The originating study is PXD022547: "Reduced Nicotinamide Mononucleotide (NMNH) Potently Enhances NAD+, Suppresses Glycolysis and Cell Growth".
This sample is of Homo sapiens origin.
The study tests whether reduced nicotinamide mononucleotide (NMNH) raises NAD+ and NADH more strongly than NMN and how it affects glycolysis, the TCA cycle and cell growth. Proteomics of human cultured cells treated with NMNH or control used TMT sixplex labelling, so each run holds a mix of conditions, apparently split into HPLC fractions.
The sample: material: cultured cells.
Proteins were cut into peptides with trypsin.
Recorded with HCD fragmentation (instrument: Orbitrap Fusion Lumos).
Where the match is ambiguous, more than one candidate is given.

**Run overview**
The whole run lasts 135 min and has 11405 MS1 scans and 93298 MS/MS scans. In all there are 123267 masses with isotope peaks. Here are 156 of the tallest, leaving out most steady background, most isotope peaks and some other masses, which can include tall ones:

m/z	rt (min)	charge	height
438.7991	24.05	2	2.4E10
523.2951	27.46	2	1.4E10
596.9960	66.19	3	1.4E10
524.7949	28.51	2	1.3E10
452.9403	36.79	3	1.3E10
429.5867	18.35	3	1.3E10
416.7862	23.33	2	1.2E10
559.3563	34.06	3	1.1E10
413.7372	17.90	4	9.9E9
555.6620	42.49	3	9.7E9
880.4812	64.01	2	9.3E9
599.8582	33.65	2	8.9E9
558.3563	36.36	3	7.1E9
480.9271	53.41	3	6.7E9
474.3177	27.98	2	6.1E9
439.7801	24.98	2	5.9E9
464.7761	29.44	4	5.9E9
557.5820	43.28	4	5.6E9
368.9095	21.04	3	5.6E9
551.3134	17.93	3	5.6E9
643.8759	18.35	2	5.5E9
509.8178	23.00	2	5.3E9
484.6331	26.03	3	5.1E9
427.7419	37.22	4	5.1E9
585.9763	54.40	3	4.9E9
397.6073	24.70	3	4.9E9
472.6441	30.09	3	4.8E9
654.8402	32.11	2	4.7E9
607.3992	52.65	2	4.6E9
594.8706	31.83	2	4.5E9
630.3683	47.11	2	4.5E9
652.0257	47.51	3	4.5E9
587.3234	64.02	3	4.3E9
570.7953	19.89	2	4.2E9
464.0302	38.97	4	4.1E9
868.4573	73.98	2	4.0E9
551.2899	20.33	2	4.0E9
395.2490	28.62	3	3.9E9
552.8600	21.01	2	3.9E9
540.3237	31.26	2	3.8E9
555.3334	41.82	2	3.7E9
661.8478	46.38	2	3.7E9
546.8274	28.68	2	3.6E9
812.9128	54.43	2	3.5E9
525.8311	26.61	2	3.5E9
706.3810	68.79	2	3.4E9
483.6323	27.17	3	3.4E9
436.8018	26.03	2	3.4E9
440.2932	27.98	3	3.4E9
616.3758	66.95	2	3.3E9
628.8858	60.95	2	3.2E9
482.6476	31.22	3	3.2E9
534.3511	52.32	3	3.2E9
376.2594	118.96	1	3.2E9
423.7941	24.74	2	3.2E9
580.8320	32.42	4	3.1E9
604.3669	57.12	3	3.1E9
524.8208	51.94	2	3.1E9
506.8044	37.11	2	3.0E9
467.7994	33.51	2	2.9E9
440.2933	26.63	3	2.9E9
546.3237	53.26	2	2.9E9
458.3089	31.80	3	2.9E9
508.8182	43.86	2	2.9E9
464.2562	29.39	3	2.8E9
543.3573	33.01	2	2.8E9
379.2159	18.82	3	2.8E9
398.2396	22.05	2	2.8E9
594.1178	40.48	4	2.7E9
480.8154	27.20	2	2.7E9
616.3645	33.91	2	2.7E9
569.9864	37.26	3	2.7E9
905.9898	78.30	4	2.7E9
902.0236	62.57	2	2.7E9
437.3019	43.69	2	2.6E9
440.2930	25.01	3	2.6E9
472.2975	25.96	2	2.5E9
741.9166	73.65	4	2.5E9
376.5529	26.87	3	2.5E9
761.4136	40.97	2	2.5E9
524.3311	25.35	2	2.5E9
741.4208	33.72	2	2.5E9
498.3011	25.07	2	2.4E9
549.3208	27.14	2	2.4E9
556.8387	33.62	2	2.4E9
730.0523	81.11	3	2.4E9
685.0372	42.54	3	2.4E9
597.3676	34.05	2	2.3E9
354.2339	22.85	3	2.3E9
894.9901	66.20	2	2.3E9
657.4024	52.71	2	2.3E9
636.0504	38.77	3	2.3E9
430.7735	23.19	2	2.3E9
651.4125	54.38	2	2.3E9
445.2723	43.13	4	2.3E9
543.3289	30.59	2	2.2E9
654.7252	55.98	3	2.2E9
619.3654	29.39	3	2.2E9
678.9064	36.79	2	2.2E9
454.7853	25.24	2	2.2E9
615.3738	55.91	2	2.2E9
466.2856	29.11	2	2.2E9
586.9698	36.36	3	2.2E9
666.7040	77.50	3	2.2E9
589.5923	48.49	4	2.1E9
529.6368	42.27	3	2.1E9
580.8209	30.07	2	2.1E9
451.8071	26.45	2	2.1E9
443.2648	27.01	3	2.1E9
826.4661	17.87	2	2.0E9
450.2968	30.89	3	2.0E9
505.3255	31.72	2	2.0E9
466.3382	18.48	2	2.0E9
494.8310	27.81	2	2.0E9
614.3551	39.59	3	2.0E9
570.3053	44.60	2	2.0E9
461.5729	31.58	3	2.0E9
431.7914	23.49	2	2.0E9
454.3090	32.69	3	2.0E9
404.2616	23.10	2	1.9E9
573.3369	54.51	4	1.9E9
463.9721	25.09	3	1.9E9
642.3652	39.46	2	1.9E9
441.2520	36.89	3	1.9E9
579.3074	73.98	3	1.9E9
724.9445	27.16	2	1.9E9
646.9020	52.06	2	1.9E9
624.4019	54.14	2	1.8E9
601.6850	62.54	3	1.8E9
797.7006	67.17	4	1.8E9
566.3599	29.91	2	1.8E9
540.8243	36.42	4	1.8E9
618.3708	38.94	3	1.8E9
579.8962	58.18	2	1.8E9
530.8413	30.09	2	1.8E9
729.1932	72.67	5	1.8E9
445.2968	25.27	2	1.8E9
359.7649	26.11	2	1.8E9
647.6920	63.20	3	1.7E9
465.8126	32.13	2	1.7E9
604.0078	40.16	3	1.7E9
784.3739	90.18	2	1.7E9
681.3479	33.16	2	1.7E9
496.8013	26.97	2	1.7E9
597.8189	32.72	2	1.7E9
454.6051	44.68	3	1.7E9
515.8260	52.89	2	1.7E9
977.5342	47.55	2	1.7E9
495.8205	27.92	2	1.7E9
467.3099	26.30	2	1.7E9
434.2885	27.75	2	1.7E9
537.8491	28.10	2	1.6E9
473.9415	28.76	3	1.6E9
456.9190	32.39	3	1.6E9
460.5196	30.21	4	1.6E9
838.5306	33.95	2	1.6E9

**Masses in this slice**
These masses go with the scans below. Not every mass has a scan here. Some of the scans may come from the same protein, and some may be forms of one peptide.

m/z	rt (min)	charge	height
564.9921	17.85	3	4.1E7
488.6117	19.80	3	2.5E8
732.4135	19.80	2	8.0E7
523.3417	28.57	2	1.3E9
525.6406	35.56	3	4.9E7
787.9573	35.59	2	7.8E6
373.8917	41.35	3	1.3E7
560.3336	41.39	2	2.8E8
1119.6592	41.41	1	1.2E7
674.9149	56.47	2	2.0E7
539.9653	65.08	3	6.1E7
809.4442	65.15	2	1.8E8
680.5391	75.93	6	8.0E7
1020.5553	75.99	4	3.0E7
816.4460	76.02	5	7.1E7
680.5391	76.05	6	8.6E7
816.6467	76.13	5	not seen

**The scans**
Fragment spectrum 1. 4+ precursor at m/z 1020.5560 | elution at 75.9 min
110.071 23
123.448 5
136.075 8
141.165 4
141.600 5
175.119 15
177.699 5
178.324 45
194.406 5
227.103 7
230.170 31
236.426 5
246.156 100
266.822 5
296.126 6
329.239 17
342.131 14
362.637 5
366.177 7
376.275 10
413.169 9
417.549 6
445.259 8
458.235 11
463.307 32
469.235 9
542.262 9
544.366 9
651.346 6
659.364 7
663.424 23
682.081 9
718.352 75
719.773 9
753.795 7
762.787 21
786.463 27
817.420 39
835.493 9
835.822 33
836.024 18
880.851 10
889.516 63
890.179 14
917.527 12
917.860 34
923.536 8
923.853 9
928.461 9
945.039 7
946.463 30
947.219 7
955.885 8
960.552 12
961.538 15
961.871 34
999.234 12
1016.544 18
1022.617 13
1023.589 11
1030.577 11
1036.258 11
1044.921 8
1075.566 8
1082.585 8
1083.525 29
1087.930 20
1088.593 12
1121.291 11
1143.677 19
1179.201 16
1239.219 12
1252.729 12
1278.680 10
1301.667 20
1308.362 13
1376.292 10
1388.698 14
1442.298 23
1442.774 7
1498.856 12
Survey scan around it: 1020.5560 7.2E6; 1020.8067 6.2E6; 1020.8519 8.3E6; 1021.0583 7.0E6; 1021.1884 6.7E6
Possible identities:
1) [+229.1629]-VITFHK[+229.1629]K[+229.1629]EPFELEAFYTNLHEVPYPDAR with an M+1 precursor (confidence 90%)
2) [+229.1629]-VITFHK[+229.1629]K[+229.1629]EPFELEAFYTN[+0.9840]LHEVPYPDAR (confidence 5%)
What each peak is for the first candidate: 110.071: imm. H; 136.075: imm. Y; 175.119: y1; 227.103: internal EP; 230.170: whole tag; 246.156: y2; 329.239: b1; 366.177: internal HEV; 458.235: y4; 542.262: y9++; 682.081: b11+++; 718.352: y6; 719.773: b12+++; 762.787: b13+++; 786.463: b14+++; 817.420: y7; 835.493: b15+++; 835.822: b15+++ M+1; 836.024: b8++; 923.536: b17+++; 928.461: y8-H2O; 946.463: y8; 961.538: b18+++; 961.871: b18+++ M+1; 999.234: b19+++; 1022.617: b11++; 1044.921: b20+++; 1083.525: y9; 1087.930: b21+++; 1143.677: b13++; 1179.201: b14++; 1252.729: b15++

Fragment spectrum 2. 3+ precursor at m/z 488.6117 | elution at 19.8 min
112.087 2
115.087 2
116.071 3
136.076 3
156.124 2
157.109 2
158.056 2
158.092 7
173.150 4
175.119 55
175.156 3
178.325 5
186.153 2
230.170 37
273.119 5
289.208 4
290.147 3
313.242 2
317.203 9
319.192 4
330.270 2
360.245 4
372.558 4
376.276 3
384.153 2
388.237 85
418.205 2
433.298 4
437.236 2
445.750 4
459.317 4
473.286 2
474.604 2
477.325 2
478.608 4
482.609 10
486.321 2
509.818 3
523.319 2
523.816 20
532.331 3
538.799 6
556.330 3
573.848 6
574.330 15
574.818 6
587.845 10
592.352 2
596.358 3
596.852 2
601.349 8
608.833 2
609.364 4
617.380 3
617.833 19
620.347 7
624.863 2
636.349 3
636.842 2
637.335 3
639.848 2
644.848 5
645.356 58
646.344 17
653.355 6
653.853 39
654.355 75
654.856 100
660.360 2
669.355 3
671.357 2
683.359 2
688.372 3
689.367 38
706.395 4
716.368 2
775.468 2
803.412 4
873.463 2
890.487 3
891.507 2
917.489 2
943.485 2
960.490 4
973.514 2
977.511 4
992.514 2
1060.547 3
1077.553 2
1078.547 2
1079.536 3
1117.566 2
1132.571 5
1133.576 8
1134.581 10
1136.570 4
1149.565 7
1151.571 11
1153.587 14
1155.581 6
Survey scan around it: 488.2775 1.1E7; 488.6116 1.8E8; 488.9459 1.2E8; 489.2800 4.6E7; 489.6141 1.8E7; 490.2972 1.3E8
Possible identities:
1) [+229.1629]-SAVSDK[+229.1629]QDR (confidence 99%)
What each peak is: 112.087: imm. R-NH3; 157.109: y1-H2O; 158.092: y1-NH3; 175.119: y1; 230.170: whole tag; 273.119: y2-NH3; 289.208: a1; 290.147: y2; 317.203: b1; 360.245: a2; 388.237: b2; 418.205: y3; 437.236: y5-NH3++; 445.750: y5++; 459.317: a3; 482.609: parent-H2O+++; 486.321: internal K[+229.1629]Q; 523.816: b6++; 538.799: y7++; 556.330: b4-H2O; 587.845: b7++; 601.349: internal DK[+229.1629]Q; 636.349: b8-H2O++; 636.842: b8-NH3++; 645.356: b8++; 671.357: b5-H2O; 689.367: b5; 775.468: y4; 873.463: y5-NH3; 890.487: y5; 960.490: y6-NH3; 977.511: y6

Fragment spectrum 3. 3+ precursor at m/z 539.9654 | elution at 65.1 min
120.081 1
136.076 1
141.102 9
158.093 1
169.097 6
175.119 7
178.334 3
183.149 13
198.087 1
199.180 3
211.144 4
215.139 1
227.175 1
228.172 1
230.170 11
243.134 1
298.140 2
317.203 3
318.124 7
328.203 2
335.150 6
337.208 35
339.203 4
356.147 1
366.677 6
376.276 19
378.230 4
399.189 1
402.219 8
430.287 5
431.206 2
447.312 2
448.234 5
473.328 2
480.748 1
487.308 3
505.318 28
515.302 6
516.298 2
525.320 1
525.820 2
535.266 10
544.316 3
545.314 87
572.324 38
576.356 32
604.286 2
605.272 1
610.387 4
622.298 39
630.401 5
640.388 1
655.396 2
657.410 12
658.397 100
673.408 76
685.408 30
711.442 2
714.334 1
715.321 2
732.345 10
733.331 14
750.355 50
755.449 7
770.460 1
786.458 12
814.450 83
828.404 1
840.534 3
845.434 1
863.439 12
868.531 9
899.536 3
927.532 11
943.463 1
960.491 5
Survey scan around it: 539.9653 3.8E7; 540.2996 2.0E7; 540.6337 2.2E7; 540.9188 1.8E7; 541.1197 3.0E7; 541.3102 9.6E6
Possible identities:
1) [+229.1629]-SIDLPIQSSLC[+57.0215]R (confidence 99%)
What each peak is: 158.093: y1-NH3; 175.119: y1; 183.149: internal LP-CO; 211.144: internal LP; 230.170: whole tag; 317.203: b1; 318.124: y2-NH3; 335.150: y2; 339.203: internal PIQ; 366.677: y6-H2O++; 430.287: b2; 431.206: y3-NH3; 448.234: y3; 480.748: y8++; 535.266: y4; 545.314: b3; 604.286: y5-H2O; 605.272: y5-NH3; 622.298: y5; 630.401: a4; 640.388: b4-H2O; 658.397: b4; 732.345: y6-H2O; 733.331: y6-NH3; 750.355: y6; 755.449: b5; 840.534: a6; 845.434: y7-H2O; 863.439: y7; 868.531: b6; 943.463: y8-NH3; 960.491: y8

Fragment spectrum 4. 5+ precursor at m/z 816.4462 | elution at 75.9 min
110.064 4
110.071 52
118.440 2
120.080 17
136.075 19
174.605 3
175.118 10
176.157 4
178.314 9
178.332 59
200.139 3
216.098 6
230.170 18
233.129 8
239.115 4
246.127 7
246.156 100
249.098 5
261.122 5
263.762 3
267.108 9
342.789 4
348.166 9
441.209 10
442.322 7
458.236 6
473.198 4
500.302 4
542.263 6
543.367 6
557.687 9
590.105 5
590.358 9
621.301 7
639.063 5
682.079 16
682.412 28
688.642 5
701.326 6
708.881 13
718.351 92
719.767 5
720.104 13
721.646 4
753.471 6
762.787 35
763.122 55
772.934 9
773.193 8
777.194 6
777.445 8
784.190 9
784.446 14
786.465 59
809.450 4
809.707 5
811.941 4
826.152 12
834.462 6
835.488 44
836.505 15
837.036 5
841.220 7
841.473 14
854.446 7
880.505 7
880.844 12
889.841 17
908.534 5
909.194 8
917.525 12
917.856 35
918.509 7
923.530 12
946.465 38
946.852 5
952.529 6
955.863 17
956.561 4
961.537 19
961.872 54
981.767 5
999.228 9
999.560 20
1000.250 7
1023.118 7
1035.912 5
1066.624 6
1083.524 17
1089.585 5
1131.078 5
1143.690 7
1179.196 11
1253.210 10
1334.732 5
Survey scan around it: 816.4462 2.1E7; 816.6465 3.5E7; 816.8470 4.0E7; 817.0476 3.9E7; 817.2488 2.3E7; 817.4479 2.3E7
Possible identities:
1) [+229.1629]-VITFHK[+229.1629]K[+229.1629]EPFELEAFYTNLHEVPYPDAR (confidence 99%)
What each peak is: 110.071: imm. H; 120.080: imm. F; 136.075: imm. Y; 175.118: y1; 216.098: internal TN; 230.170: whole tag; 233.129: internal PY-CO; 239.115: internal HE-CO; 246.156: y2; 249.098: internal HE-H2O; 261.122: internal PY; 267.108: internal HE; 441.209: y4-NH3; 442.322: b2; 458.236: y4; 542.263: y9++; 543.367: b3; 557.687: b8+++; 621.301: y5; 639.063: b10+++; 682.079: b11+++; 682.412: b11+++ M+1; 701.326: y6-NH3; 718.351: y6; 719.767: b12+++; 762.787: b13+++; 763.122: b13+++ M+1; 786.465: b14+++; 835.488: b15+++; 889.841: b16+++; 923.530: b17+++; 946.465: y8; 961.537: b18+++; 961.872: b18+++ M+1; 999.228: b19+++; 999.560: b19+++ M+1; 1083.524: y9; 1143.690: b13++; 1179.196: b14++

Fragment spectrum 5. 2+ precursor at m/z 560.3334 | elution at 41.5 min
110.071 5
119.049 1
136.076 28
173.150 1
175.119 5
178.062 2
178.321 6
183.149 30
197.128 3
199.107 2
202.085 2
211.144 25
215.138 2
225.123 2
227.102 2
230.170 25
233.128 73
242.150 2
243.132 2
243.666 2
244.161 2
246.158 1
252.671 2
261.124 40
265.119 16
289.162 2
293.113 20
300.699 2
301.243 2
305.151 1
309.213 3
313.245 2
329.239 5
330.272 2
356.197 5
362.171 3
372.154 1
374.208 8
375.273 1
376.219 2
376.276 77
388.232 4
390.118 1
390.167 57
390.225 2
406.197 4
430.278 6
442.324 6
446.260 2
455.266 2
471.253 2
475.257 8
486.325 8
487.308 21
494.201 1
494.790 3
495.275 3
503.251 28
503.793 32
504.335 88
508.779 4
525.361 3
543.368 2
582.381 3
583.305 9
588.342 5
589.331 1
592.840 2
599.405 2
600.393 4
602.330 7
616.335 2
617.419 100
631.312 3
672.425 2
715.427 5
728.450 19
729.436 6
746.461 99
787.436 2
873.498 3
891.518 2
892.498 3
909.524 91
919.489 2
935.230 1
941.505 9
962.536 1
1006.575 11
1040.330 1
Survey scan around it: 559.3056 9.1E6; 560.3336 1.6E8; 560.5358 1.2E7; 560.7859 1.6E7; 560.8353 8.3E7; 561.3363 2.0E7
Possible identities:
1) LPYELQK[+229.1629] (confidence 99%)
What each peak is: 136.076: imm. Y; 183.149: a2; 211.144: b2; 215.138: internal EL-CO; 225.123: internal EL-H2O; 230.170: whole tag; 233.128: internal PY-CO; 242.150: internal LQ; 243.132: internal EL; 261.124: internal PY; 265.119: internal YE-CO; 293.113: internal YE; 356.197: b3-H2O; 372.154: internal PYE-H2O; 374.208: b3; 376.276: y1; 390.167: internal PYE; 406.197: internal YEL; 446.260: y5-H2O++; 455.266: y5++; 475.257: a4; 486.325: y2-H2O; 487.308: y2-NH3; 494.790: y6-H2O++; 495.275: y6-NH3++; 503.251: b4; 503.793: y6++; 504.335: y2; 588.342: a5; 599.405: y3-H2O; 600.393: y3-NH3; 616.335: b5; 617.419: y3; 631.312: internal PYELQ; 728.450: y4-H2O; 729.436: y4-NH3; 746.461: y4; 891.518: y5-H2O; 892.498: y5-NH3; 909.524: y5; 1006.575: y6

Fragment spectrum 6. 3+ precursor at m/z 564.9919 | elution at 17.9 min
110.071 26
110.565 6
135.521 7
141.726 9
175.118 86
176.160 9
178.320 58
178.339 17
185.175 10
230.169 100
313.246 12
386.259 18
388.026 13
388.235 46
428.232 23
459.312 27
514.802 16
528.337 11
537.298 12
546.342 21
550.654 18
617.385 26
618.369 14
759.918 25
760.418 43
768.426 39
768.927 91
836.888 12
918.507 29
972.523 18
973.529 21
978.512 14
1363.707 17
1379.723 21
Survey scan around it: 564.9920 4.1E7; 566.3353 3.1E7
Relative to scan 2, the neutral mass is about 229.14 Da heavier. Shared peaks include that scan's y1. Moved by the same mass, divided by the ion's charge: that scan's b1 to 546.342 (b3 here), b2 to 617.385 (b4 here), b5 to 918.507 (b7 here), b8++ to 759.918 (b10++ here).
Possible identities:
1) TK[+229.1629]SAVSDK[+229.1629]QDR (confidence 99%)
What each peak is: 175.118: y1; 230.169: whole tag; 388.235: y4++; 459.312: b2; 528.337: b3-H2O; 546.342: b3; 617.385: b4; 759.918: b10++; 760.418: b10++ M+1; 918.507: b7

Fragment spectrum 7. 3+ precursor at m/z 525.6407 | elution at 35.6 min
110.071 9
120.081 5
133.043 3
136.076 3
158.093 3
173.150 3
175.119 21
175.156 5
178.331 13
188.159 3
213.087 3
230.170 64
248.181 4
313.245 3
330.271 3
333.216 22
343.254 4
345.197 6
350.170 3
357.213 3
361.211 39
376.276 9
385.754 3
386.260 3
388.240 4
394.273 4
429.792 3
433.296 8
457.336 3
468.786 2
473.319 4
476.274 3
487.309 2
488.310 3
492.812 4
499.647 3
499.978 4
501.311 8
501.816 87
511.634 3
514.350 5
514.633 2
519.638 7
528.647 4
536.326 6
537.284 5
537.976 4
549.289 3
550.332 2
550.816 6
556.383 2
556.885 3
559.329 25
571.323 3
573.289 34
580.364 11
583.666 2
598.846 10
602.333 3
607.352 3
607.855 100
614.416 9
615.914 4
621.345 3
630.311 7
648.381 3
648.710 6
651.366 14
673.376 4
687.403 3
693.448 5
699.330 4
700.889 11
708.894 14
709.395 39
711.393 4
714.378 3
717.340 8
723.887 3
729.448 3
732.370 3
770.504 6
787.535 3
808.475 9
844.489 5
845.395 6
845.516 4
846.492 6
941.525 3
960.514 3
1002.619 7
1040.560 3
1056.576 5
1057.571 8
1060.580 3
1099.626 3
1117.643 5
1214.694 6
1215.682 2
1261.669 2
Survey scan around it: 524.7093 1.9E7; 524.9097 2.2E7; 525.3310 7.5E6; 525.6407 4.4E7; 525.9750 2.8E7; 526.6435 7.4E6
Possible identities:
1) [+229.1629]-MPN[+0.9840]GSAGVK[+229.1629]VR (confidence 99%)
What each peak is: 158.093: y1-NH3; 175.119: y1; 213.087: internal PN[+0.9840]; 230.170: whole tag; 333.216: a1; 361.211: b1; 385.754: y5-NH3++; 394.273: y5++; 429.792: y6++; 457.336: internal VK[+229.1629]; 492.812: y8-H2O++; 501.816: y8++; 514.350: internal GVK[+229.1629]; 519.638: parent-H2O+++; 550.332: y9-H2O++; 550.816: y9-NH3++; 559.329: y9++; 573.289: b3; 598.846: y10-H2O++; 607.855: y10++; 614.416: y3-NH3; 630.311: b4; 651.366: b9++; 699.330: b5-H2O; 717.340: b5; 770.504: y5-NH3; 787.535: y5; 845.395: b7; 1002.619: y8; 1099.626: y9-H2O; 1117.643: y9; 1214.694: y10

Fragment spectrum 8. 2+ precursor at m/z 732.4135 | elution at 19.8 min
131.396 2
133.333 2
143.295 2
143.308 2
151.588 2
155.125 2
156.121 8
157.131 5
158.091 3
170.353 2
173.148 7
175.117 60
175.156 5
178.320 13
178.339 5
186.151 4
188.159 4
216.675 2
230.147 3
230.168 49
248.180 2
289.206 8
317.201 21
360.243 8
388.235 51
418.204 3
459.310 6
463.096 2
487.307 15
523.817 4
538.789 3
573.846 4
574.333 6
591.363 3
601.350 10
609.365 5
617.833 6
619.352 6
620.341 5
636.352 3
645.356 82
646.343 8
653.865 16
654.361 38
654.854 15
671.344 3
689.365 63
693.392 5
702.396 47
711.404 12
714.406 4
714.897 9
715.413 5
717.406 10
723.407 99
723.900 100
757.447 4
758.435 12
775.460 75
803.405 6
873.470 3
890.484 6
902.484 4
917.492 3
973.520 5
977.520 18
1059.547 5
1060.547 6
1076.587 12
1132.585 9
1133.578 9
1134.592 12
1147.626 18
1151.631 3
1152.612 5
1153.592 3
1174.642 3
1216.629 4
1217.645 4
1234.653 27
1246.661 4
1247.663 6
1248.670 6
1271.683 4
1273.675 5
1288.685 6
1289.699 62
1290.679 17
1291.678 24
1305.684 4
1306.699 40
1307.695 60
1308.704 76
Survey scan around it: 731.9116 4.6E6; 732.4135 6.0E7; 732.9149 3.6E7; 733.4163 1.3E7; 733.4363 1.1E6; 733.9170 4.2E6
The same neutral mass as scan 2, in a different charge state and at about the same time. The peaks in common include scan 2's b6++, b8++, y1, y3, y4, y5, y6 and y7++.
Possible identities:
1) [+229.1629]-SAVSDK[+229.1629]QDR (confidence 99%)
What each peak is: 158.091: y1-NH3; 175.117: y1; 230.168: whole tag; 289.206: a1; 317.201: b1; 360.243: a2; 388.235: b2; 418.204: y3; 459.310: a3; 487.307: b3; 523.817: b6++; 538.789: y7++; 574.333: b4; 601.350: internal DK[+229.1629]Q; 636.352: b8-H2O++; 645.356: b8++; 689.365: b5; 723.407: parent-H2O++; 723.900: parent-NH3++; 757.447: y4-H2O; 758.435: y4-NH3; 775.460: y4; 873.470: y5-NH3; 890.484: y5; 977.520: y6; 1059.547: y7-NH3; 1076.587: y7; 1147.626: y8; 1271.683: b8-H2O; 1289.699: b8

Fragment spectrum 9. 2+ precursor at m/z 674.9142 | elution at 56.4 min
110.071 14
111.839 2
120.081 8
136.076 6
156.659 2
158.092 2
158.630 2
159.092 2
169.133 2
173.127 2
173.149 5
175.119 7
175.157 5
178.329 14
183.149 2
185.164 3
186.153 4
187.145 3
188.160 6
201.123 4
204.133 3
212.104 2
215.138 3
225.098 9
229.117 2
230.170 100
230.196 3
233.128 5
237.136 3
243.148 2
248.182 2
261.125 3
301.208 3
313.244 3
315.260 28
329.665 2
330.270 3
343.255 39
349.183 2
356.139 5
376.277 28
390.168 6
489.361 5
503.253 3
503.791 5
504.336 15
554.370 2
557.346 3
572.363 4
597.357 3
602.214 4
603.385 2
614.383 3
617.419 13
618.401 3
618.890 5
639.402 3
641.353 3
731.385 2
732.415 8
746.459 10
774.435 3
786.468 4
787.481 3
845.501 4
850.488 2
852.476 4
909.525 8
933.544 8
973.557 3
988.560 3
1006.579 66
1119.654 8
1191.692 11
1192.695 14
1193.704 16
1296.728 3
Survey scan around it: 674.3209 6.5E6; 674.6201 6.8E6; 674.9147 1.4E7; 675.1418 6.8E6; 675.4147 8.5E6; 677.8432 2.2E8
Compared with scan 5, this peptide measures about 229.16 Da heavier. Shared peaks include that scan's y1, y2, y3, y4, y5, y6 and y6++. Moved by the same mass: scan 5's b4 to 732.415, b5 to 845.501.
Possible identities:
1) [+229.1629]-LPYELQK[+229.1629] (confidence 99%)
What each peak is: 136.076: imm. Y; 230.170: whole tag; 315.260: a1; 343.255: b1; 376.277: y1; 390.168: internal PYE; 503.253: internal PYEL; 503.791: y6++; 504.336: y2; 617.419: y3; 732.415: b4; 746.459: y4; 845.501: b5; 909.525: y5; 973.557: b6; 988.560: y6-H2O; 1006.579: y6

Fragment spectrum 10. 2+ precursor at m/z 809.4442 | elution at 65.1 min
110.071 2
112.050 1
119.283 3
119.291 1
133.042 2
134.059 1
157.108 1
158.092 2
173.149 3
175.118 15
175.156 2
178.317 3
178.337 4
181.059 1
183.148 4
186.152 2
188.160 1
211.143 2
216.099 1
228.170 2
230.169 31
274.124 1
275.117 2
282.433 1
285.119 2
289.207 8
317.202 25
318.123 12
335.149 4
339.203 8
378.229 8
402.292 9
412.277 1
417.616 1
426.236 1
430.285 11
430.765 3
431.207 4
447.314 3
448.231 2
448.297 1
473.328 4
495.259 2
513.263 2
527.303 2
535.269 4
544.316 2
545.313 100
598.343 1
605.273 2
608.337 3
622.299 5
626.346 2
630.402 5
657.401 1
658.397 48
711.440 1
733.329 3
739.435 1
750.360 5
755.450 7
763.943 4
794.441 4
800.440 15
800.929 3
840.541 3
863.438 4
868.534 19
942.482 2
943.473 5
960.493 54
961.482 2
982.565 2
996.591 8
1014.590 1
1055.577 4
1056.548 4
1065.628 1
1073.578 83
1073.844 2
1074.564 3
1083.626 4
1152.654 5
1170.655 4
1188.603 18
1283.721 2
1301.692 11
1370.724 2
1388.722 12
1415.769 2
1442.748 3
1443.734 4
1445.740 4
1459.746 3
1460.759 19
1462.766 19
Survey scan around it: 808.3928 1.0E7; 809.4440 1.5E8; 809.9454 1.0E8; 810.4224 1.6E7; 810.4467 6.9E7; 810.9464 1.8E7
Same neutral mass as scan 3, in a different charge state and at about the same time. The peaks in common include scan 3's y1, y2, y3, y4, y5, y6, y7 and y8.
Possible identities:
1) [+229.1629]-SIDLPIQSSLC[+57.0215]R (confidence 99%)
What each peak is: 133.042: imm. C(cam); 157.108: y1-H2O; 158.092: y1-NH3; 175.118: y1; 183.148: internal LP-CO; 211.143: internal LP; 216.099: internal QS; 230.169: whole tag; 274.124: internal LC[+57.0215]; 289.207: a1; 317.202: b1; 318.123: y2-NH3; 335.149: y2; 339.203: internal PIQ; 402.292: a2; 412.277: b2-H2O; 426.236: internal PIQS; 430.285: b2; 431.207: y3-NH3; 448.231: y3; 513.263: internal PIQSS; 527.303: b3-H2O; 535.269: y4; 545.313: b3; 605.273: y5-NH3; 622.299: y5; 626.346: internal PIQSSL; 630.402: a4; 658.397: b4; 733.329: y6-NH3; 750.360: y6; 755.450: b5; 800.440: parent-H2O++; 800.929: parent-NH3++; 840.541: a6; 863.438: y7; 868.534: b6; 942.482: y8-H2O; 943.473: y8-NH3; 960.493: y8; 996.591: b7; 1055.577: y9-H2O; 1056.548: y9-NH3; 1065.628: b8-H2O; 1073.578: y9; 1083.626: b8; 1152.654: b9-H2O; 1170.655: b9; 1188.603: y10; 1301.692: y11

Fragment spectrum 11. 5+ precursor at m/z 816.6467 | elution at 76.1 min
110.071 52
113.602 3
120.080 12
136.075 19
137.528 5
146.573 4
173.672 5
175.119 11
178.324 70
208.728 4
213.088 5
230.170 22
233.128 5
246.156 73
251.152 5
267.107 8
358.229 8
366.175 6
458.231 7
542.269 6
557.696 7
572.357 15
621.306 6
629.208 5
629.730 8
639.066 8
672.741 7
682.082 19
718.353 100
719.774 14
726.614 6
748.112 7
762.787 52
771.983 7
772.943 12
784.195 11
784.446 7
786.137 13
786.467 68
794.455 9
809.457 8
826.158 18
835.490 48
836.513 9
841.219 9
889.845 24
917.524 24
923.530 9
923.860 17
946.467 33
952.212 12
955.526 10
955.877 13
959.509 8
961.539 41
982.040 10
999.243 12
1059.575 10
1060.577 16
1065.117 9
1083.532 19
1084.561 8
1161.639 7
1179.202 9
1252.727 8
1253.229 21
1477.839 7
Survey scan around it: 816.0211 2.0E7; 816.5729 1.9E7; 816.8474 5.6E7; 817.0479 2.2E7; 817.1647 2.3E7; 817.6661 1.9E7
Possible identities:
1) [+229.1629]-VITFHK[+229.1629]K[+229.1629]EPFELEAFYTNLHEVPYPDAR with an M+1 precursor (confidence 98%)
What each peak is: 110.071: imm. H; 120.080: imm. F; 136.075: imm. Y; 175.119: y1; 213.088: internal PD; 230.170: whole tag; 246.156: y2; 251.152: internal LH; 267.107: internal HE; 458.231: y4; 542.269: y9++; 557.696: b8+++; 621.306: y5; 639.066: b10+++; 682.082: b11+++; 718.353: y6; 719.774: b12+++; 762.787: b13+++; 786.467: b14+++; 835.490: b15+++; 889.845: b16+++; 923.530: b17+++; 923.860: b17+++ M+1; 946.467: y8; 961.539: b18+++; 999.243: b19+++; 1083.532: y9; 1084.561: y23+++; 1179.202: b14++; 1252.727: b15++; 1253.229: b15++ M+1

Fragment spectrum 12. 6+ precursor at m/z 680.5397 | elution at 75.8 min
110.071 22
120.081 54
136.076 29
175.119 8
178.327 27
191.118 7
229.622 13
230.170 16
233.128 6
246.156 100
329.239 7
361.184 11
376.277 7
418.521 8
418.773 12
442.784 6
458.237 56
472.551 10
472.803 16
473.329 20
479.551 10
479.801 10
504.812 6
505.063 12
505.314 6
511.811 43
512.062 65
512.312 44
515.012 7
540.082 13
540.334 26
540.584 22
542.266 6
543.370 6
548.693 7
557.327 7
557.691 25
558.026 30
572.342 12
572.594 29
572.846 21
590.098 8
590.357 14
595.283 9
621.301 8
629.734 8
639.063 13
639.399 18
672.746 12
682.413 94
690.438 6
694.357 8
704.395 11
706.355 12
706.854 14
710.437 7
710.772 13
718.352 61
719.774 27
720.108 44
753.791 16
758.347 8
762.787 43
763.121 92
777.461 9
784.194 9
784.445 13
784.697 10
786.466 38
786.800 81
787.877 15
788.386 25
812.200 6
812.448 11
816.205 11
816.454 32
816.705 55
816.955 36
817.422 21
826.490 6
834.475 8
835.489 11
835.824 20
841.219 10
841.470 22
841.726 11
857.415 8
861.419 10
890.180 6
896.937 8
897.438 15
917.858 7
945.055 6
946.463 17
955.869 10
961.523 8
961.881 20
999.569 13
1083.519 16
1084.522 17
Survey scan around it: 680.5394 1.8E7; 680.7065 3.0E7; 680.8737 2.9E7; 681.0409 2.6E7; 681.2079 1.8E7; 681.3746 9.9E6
Same neutral mass as scan 4, at another charge and at about the same time. Shared peaks include that scan's y1, y2, y4, y5, y6, y8, y9 and y9++.
Possible identities:
1) [+229.1629]-VITFHK[+229.1629]K[+229.1629]EPFELEAFYTNLHEVPYPDAR (confidence 99%)
What each peak is: 110.071: imm. H; 120.081: imm. F; 136.076: imm. Y; 175.119: y1; 229.622: y4++; 230.170: whole tag; 246.156: y2; 329.239: b1; 361.184: y3; 458.237: y4; 542.266: y9++; 543.370: b3; 557.691: b8+++; 558.026: b8+++ M+1; 621.301: y5; 639.063: b10+++; 639.399: b10+++ M+1; 690.438: b4; 706.355: y12++; 706.854: y12++ M+1; 718.352: y6; 719.774: b12+++; 720.108: b12+++ M+1; 762.787: b13+++; 763.121: b13+++ M+1; 786.466: b14+++; 786.800: b14+++ M+1; 787.877: y13++; 788.386: y13++ M+1; 817.422: y7; 835.489: b15+++; 835.824: b15+++ M+1; 861.419: y14++; 896.937: y15++; 897.438: y15++ M+1; 946.463: y8; 1083.519: y9; 1084.522: y9 M+1

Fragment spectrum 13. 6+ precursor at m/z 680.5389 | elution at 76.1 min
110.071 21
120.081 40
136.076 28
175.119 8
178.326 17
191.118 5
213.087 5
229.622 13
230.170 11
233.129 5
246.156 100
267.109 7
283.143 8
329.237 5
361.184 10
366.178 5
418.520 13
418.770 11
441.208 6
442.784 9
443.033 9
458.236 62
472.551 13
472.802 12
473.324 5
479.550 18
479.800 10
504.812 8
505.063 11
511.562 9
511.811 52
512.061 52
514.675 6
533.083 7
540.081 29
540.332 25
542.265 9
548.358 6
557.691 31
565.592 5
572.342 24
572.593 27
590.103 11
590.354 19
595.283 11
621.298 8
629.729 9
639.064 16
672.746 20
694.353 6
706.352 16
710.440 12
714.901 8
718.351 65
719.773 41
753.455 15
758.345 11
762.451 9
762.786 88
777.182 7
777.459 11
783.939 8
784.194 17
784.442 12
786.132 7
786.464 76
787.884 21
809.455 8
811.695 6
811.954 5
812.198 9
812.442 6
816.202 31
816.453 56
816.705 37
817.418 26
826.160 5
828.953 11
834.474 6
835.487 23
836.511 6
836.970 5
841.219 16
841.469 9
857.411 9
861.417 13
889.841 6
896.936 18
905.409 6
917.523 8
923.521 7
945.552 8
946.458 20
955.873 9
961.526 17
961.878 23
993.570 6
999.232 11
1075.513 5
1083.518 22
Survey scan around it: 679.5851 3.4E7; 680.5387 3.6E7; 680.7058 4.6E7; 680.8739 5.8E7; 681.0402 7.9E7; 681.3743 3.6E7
The same precursor as scan 12 and at about the same time. Recurring here: scan 12's y7, y8, y9, y9++, y12++, y13++, y14++ and y15++.
Possible identities:
1) [+229.1629]-VITFHK[+229.1629]K[+229.1629]EPFELEAFYTNLHEVPYPDAR (confidence 99%)
What each peak is: 110.071: imm. H; 120.081: imm. F; 136.076: imm. Y; 175.119: y1; 213.087: internal PD; 229.622: y4++; 230.170: whole tag; 246.156: y2; 267.109: internal HE; 329.237: b1; 361.184: y3; 366.178: internal HEV; 441.208: y4-NH3; 458.236: y4; 514.675: b7+++; 542.265: y9++; 557.691: b8+++; 621.298: y5; 639.064: b10+++; 706.352: y12++; 718.351: y6; 719.773: b12+++; 762.786: b13+++; 786.464: b14+++; 787.884: y13++; 817.418: y7; 835.487: b15+++; 861.417: y14++; 889.841: b16+++; 896.936: y15++; 923.521: b17+++; 946.458: y8; 999.232: b19+++; 1083.518: y9

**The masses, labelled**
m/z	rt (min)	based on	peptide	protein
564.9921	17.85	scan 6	TK[+229.1629]SAVSDK[+229.1629]QDR	HSPA4L
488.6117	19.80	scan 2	[+229.1629]-SAVSDK[+229.1629]QDR	HSPA4L
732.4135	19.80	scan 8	[+229.1629]-SAVSDK[+229.1629]QDR	HSPA4L
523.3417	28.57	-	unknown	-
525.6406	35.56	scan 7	[+229.1629]-MPN[+0.9840]GSAGVK[+229.1629]VR	HSPA4L
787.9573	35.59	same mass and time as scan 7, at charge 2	[+229.1629]-MPN[+0.9840]GSAGVK[+229.1629]VR	HSPA4L
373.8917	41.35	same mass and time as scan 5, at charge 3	LPYELQK[+229.1629]	HSPA4L
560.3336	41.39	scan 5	LPYELQK[+229.1629]	HSPA4L
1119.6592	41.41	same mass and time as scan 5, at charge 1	LPYELQK[+229.1629]	HSPA4L
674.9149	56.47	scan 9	[+229.1629]-LPYELQK[+229.1629]	HSPA4L
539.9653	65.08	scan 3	[+229.1629]-SIDLPIQSSLC[+57.0215]R	HSPA4L
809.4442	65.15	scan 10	[+229.1629]-SIDLPIQSSLC[+57.0215]R	HSPA4L
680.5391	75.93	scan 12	[+229.1629]-VITFHK[+229.1629]K[+229.1629]EPFELEAFYTNLHEVPYPDAR	HSPA4L
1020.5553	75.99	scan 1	[+229.1629]-VITFHK[+229.1629]K[+229.1629]EPFELEAFYTNLHEVPYPDAR with an M+1 precursor	HSPA4L
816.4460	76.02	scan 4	[+229.1629]-VITFHK[+229.1629]K[+229.1629]EPFELEAFYTNLHEVPYPDAR	HSPA4L
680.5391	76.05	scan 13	[+229.1629]-VITFHK[+229.1629]K[+229.1629]EPFELEAFYTNLHEVPYPDAR	HSPA4L
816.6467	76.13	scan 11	[+229.1629]-VITFHK[+229.1629]K[+229.1629]EPFELEAFYTNLHEVPYPDAR with an M+1 precursor	HSPA4L

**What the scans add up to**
- Scans 1, 2, 3, 4, 5, 6, 7, 8, 9, 10, 11, 12 and 13: 6 peptides of Heat shock 70 kDa protein 4L (HSPA4L, O95757). These scans cover residues 87-104, 431-458, 557-567 and 579-590 of its 839 residues.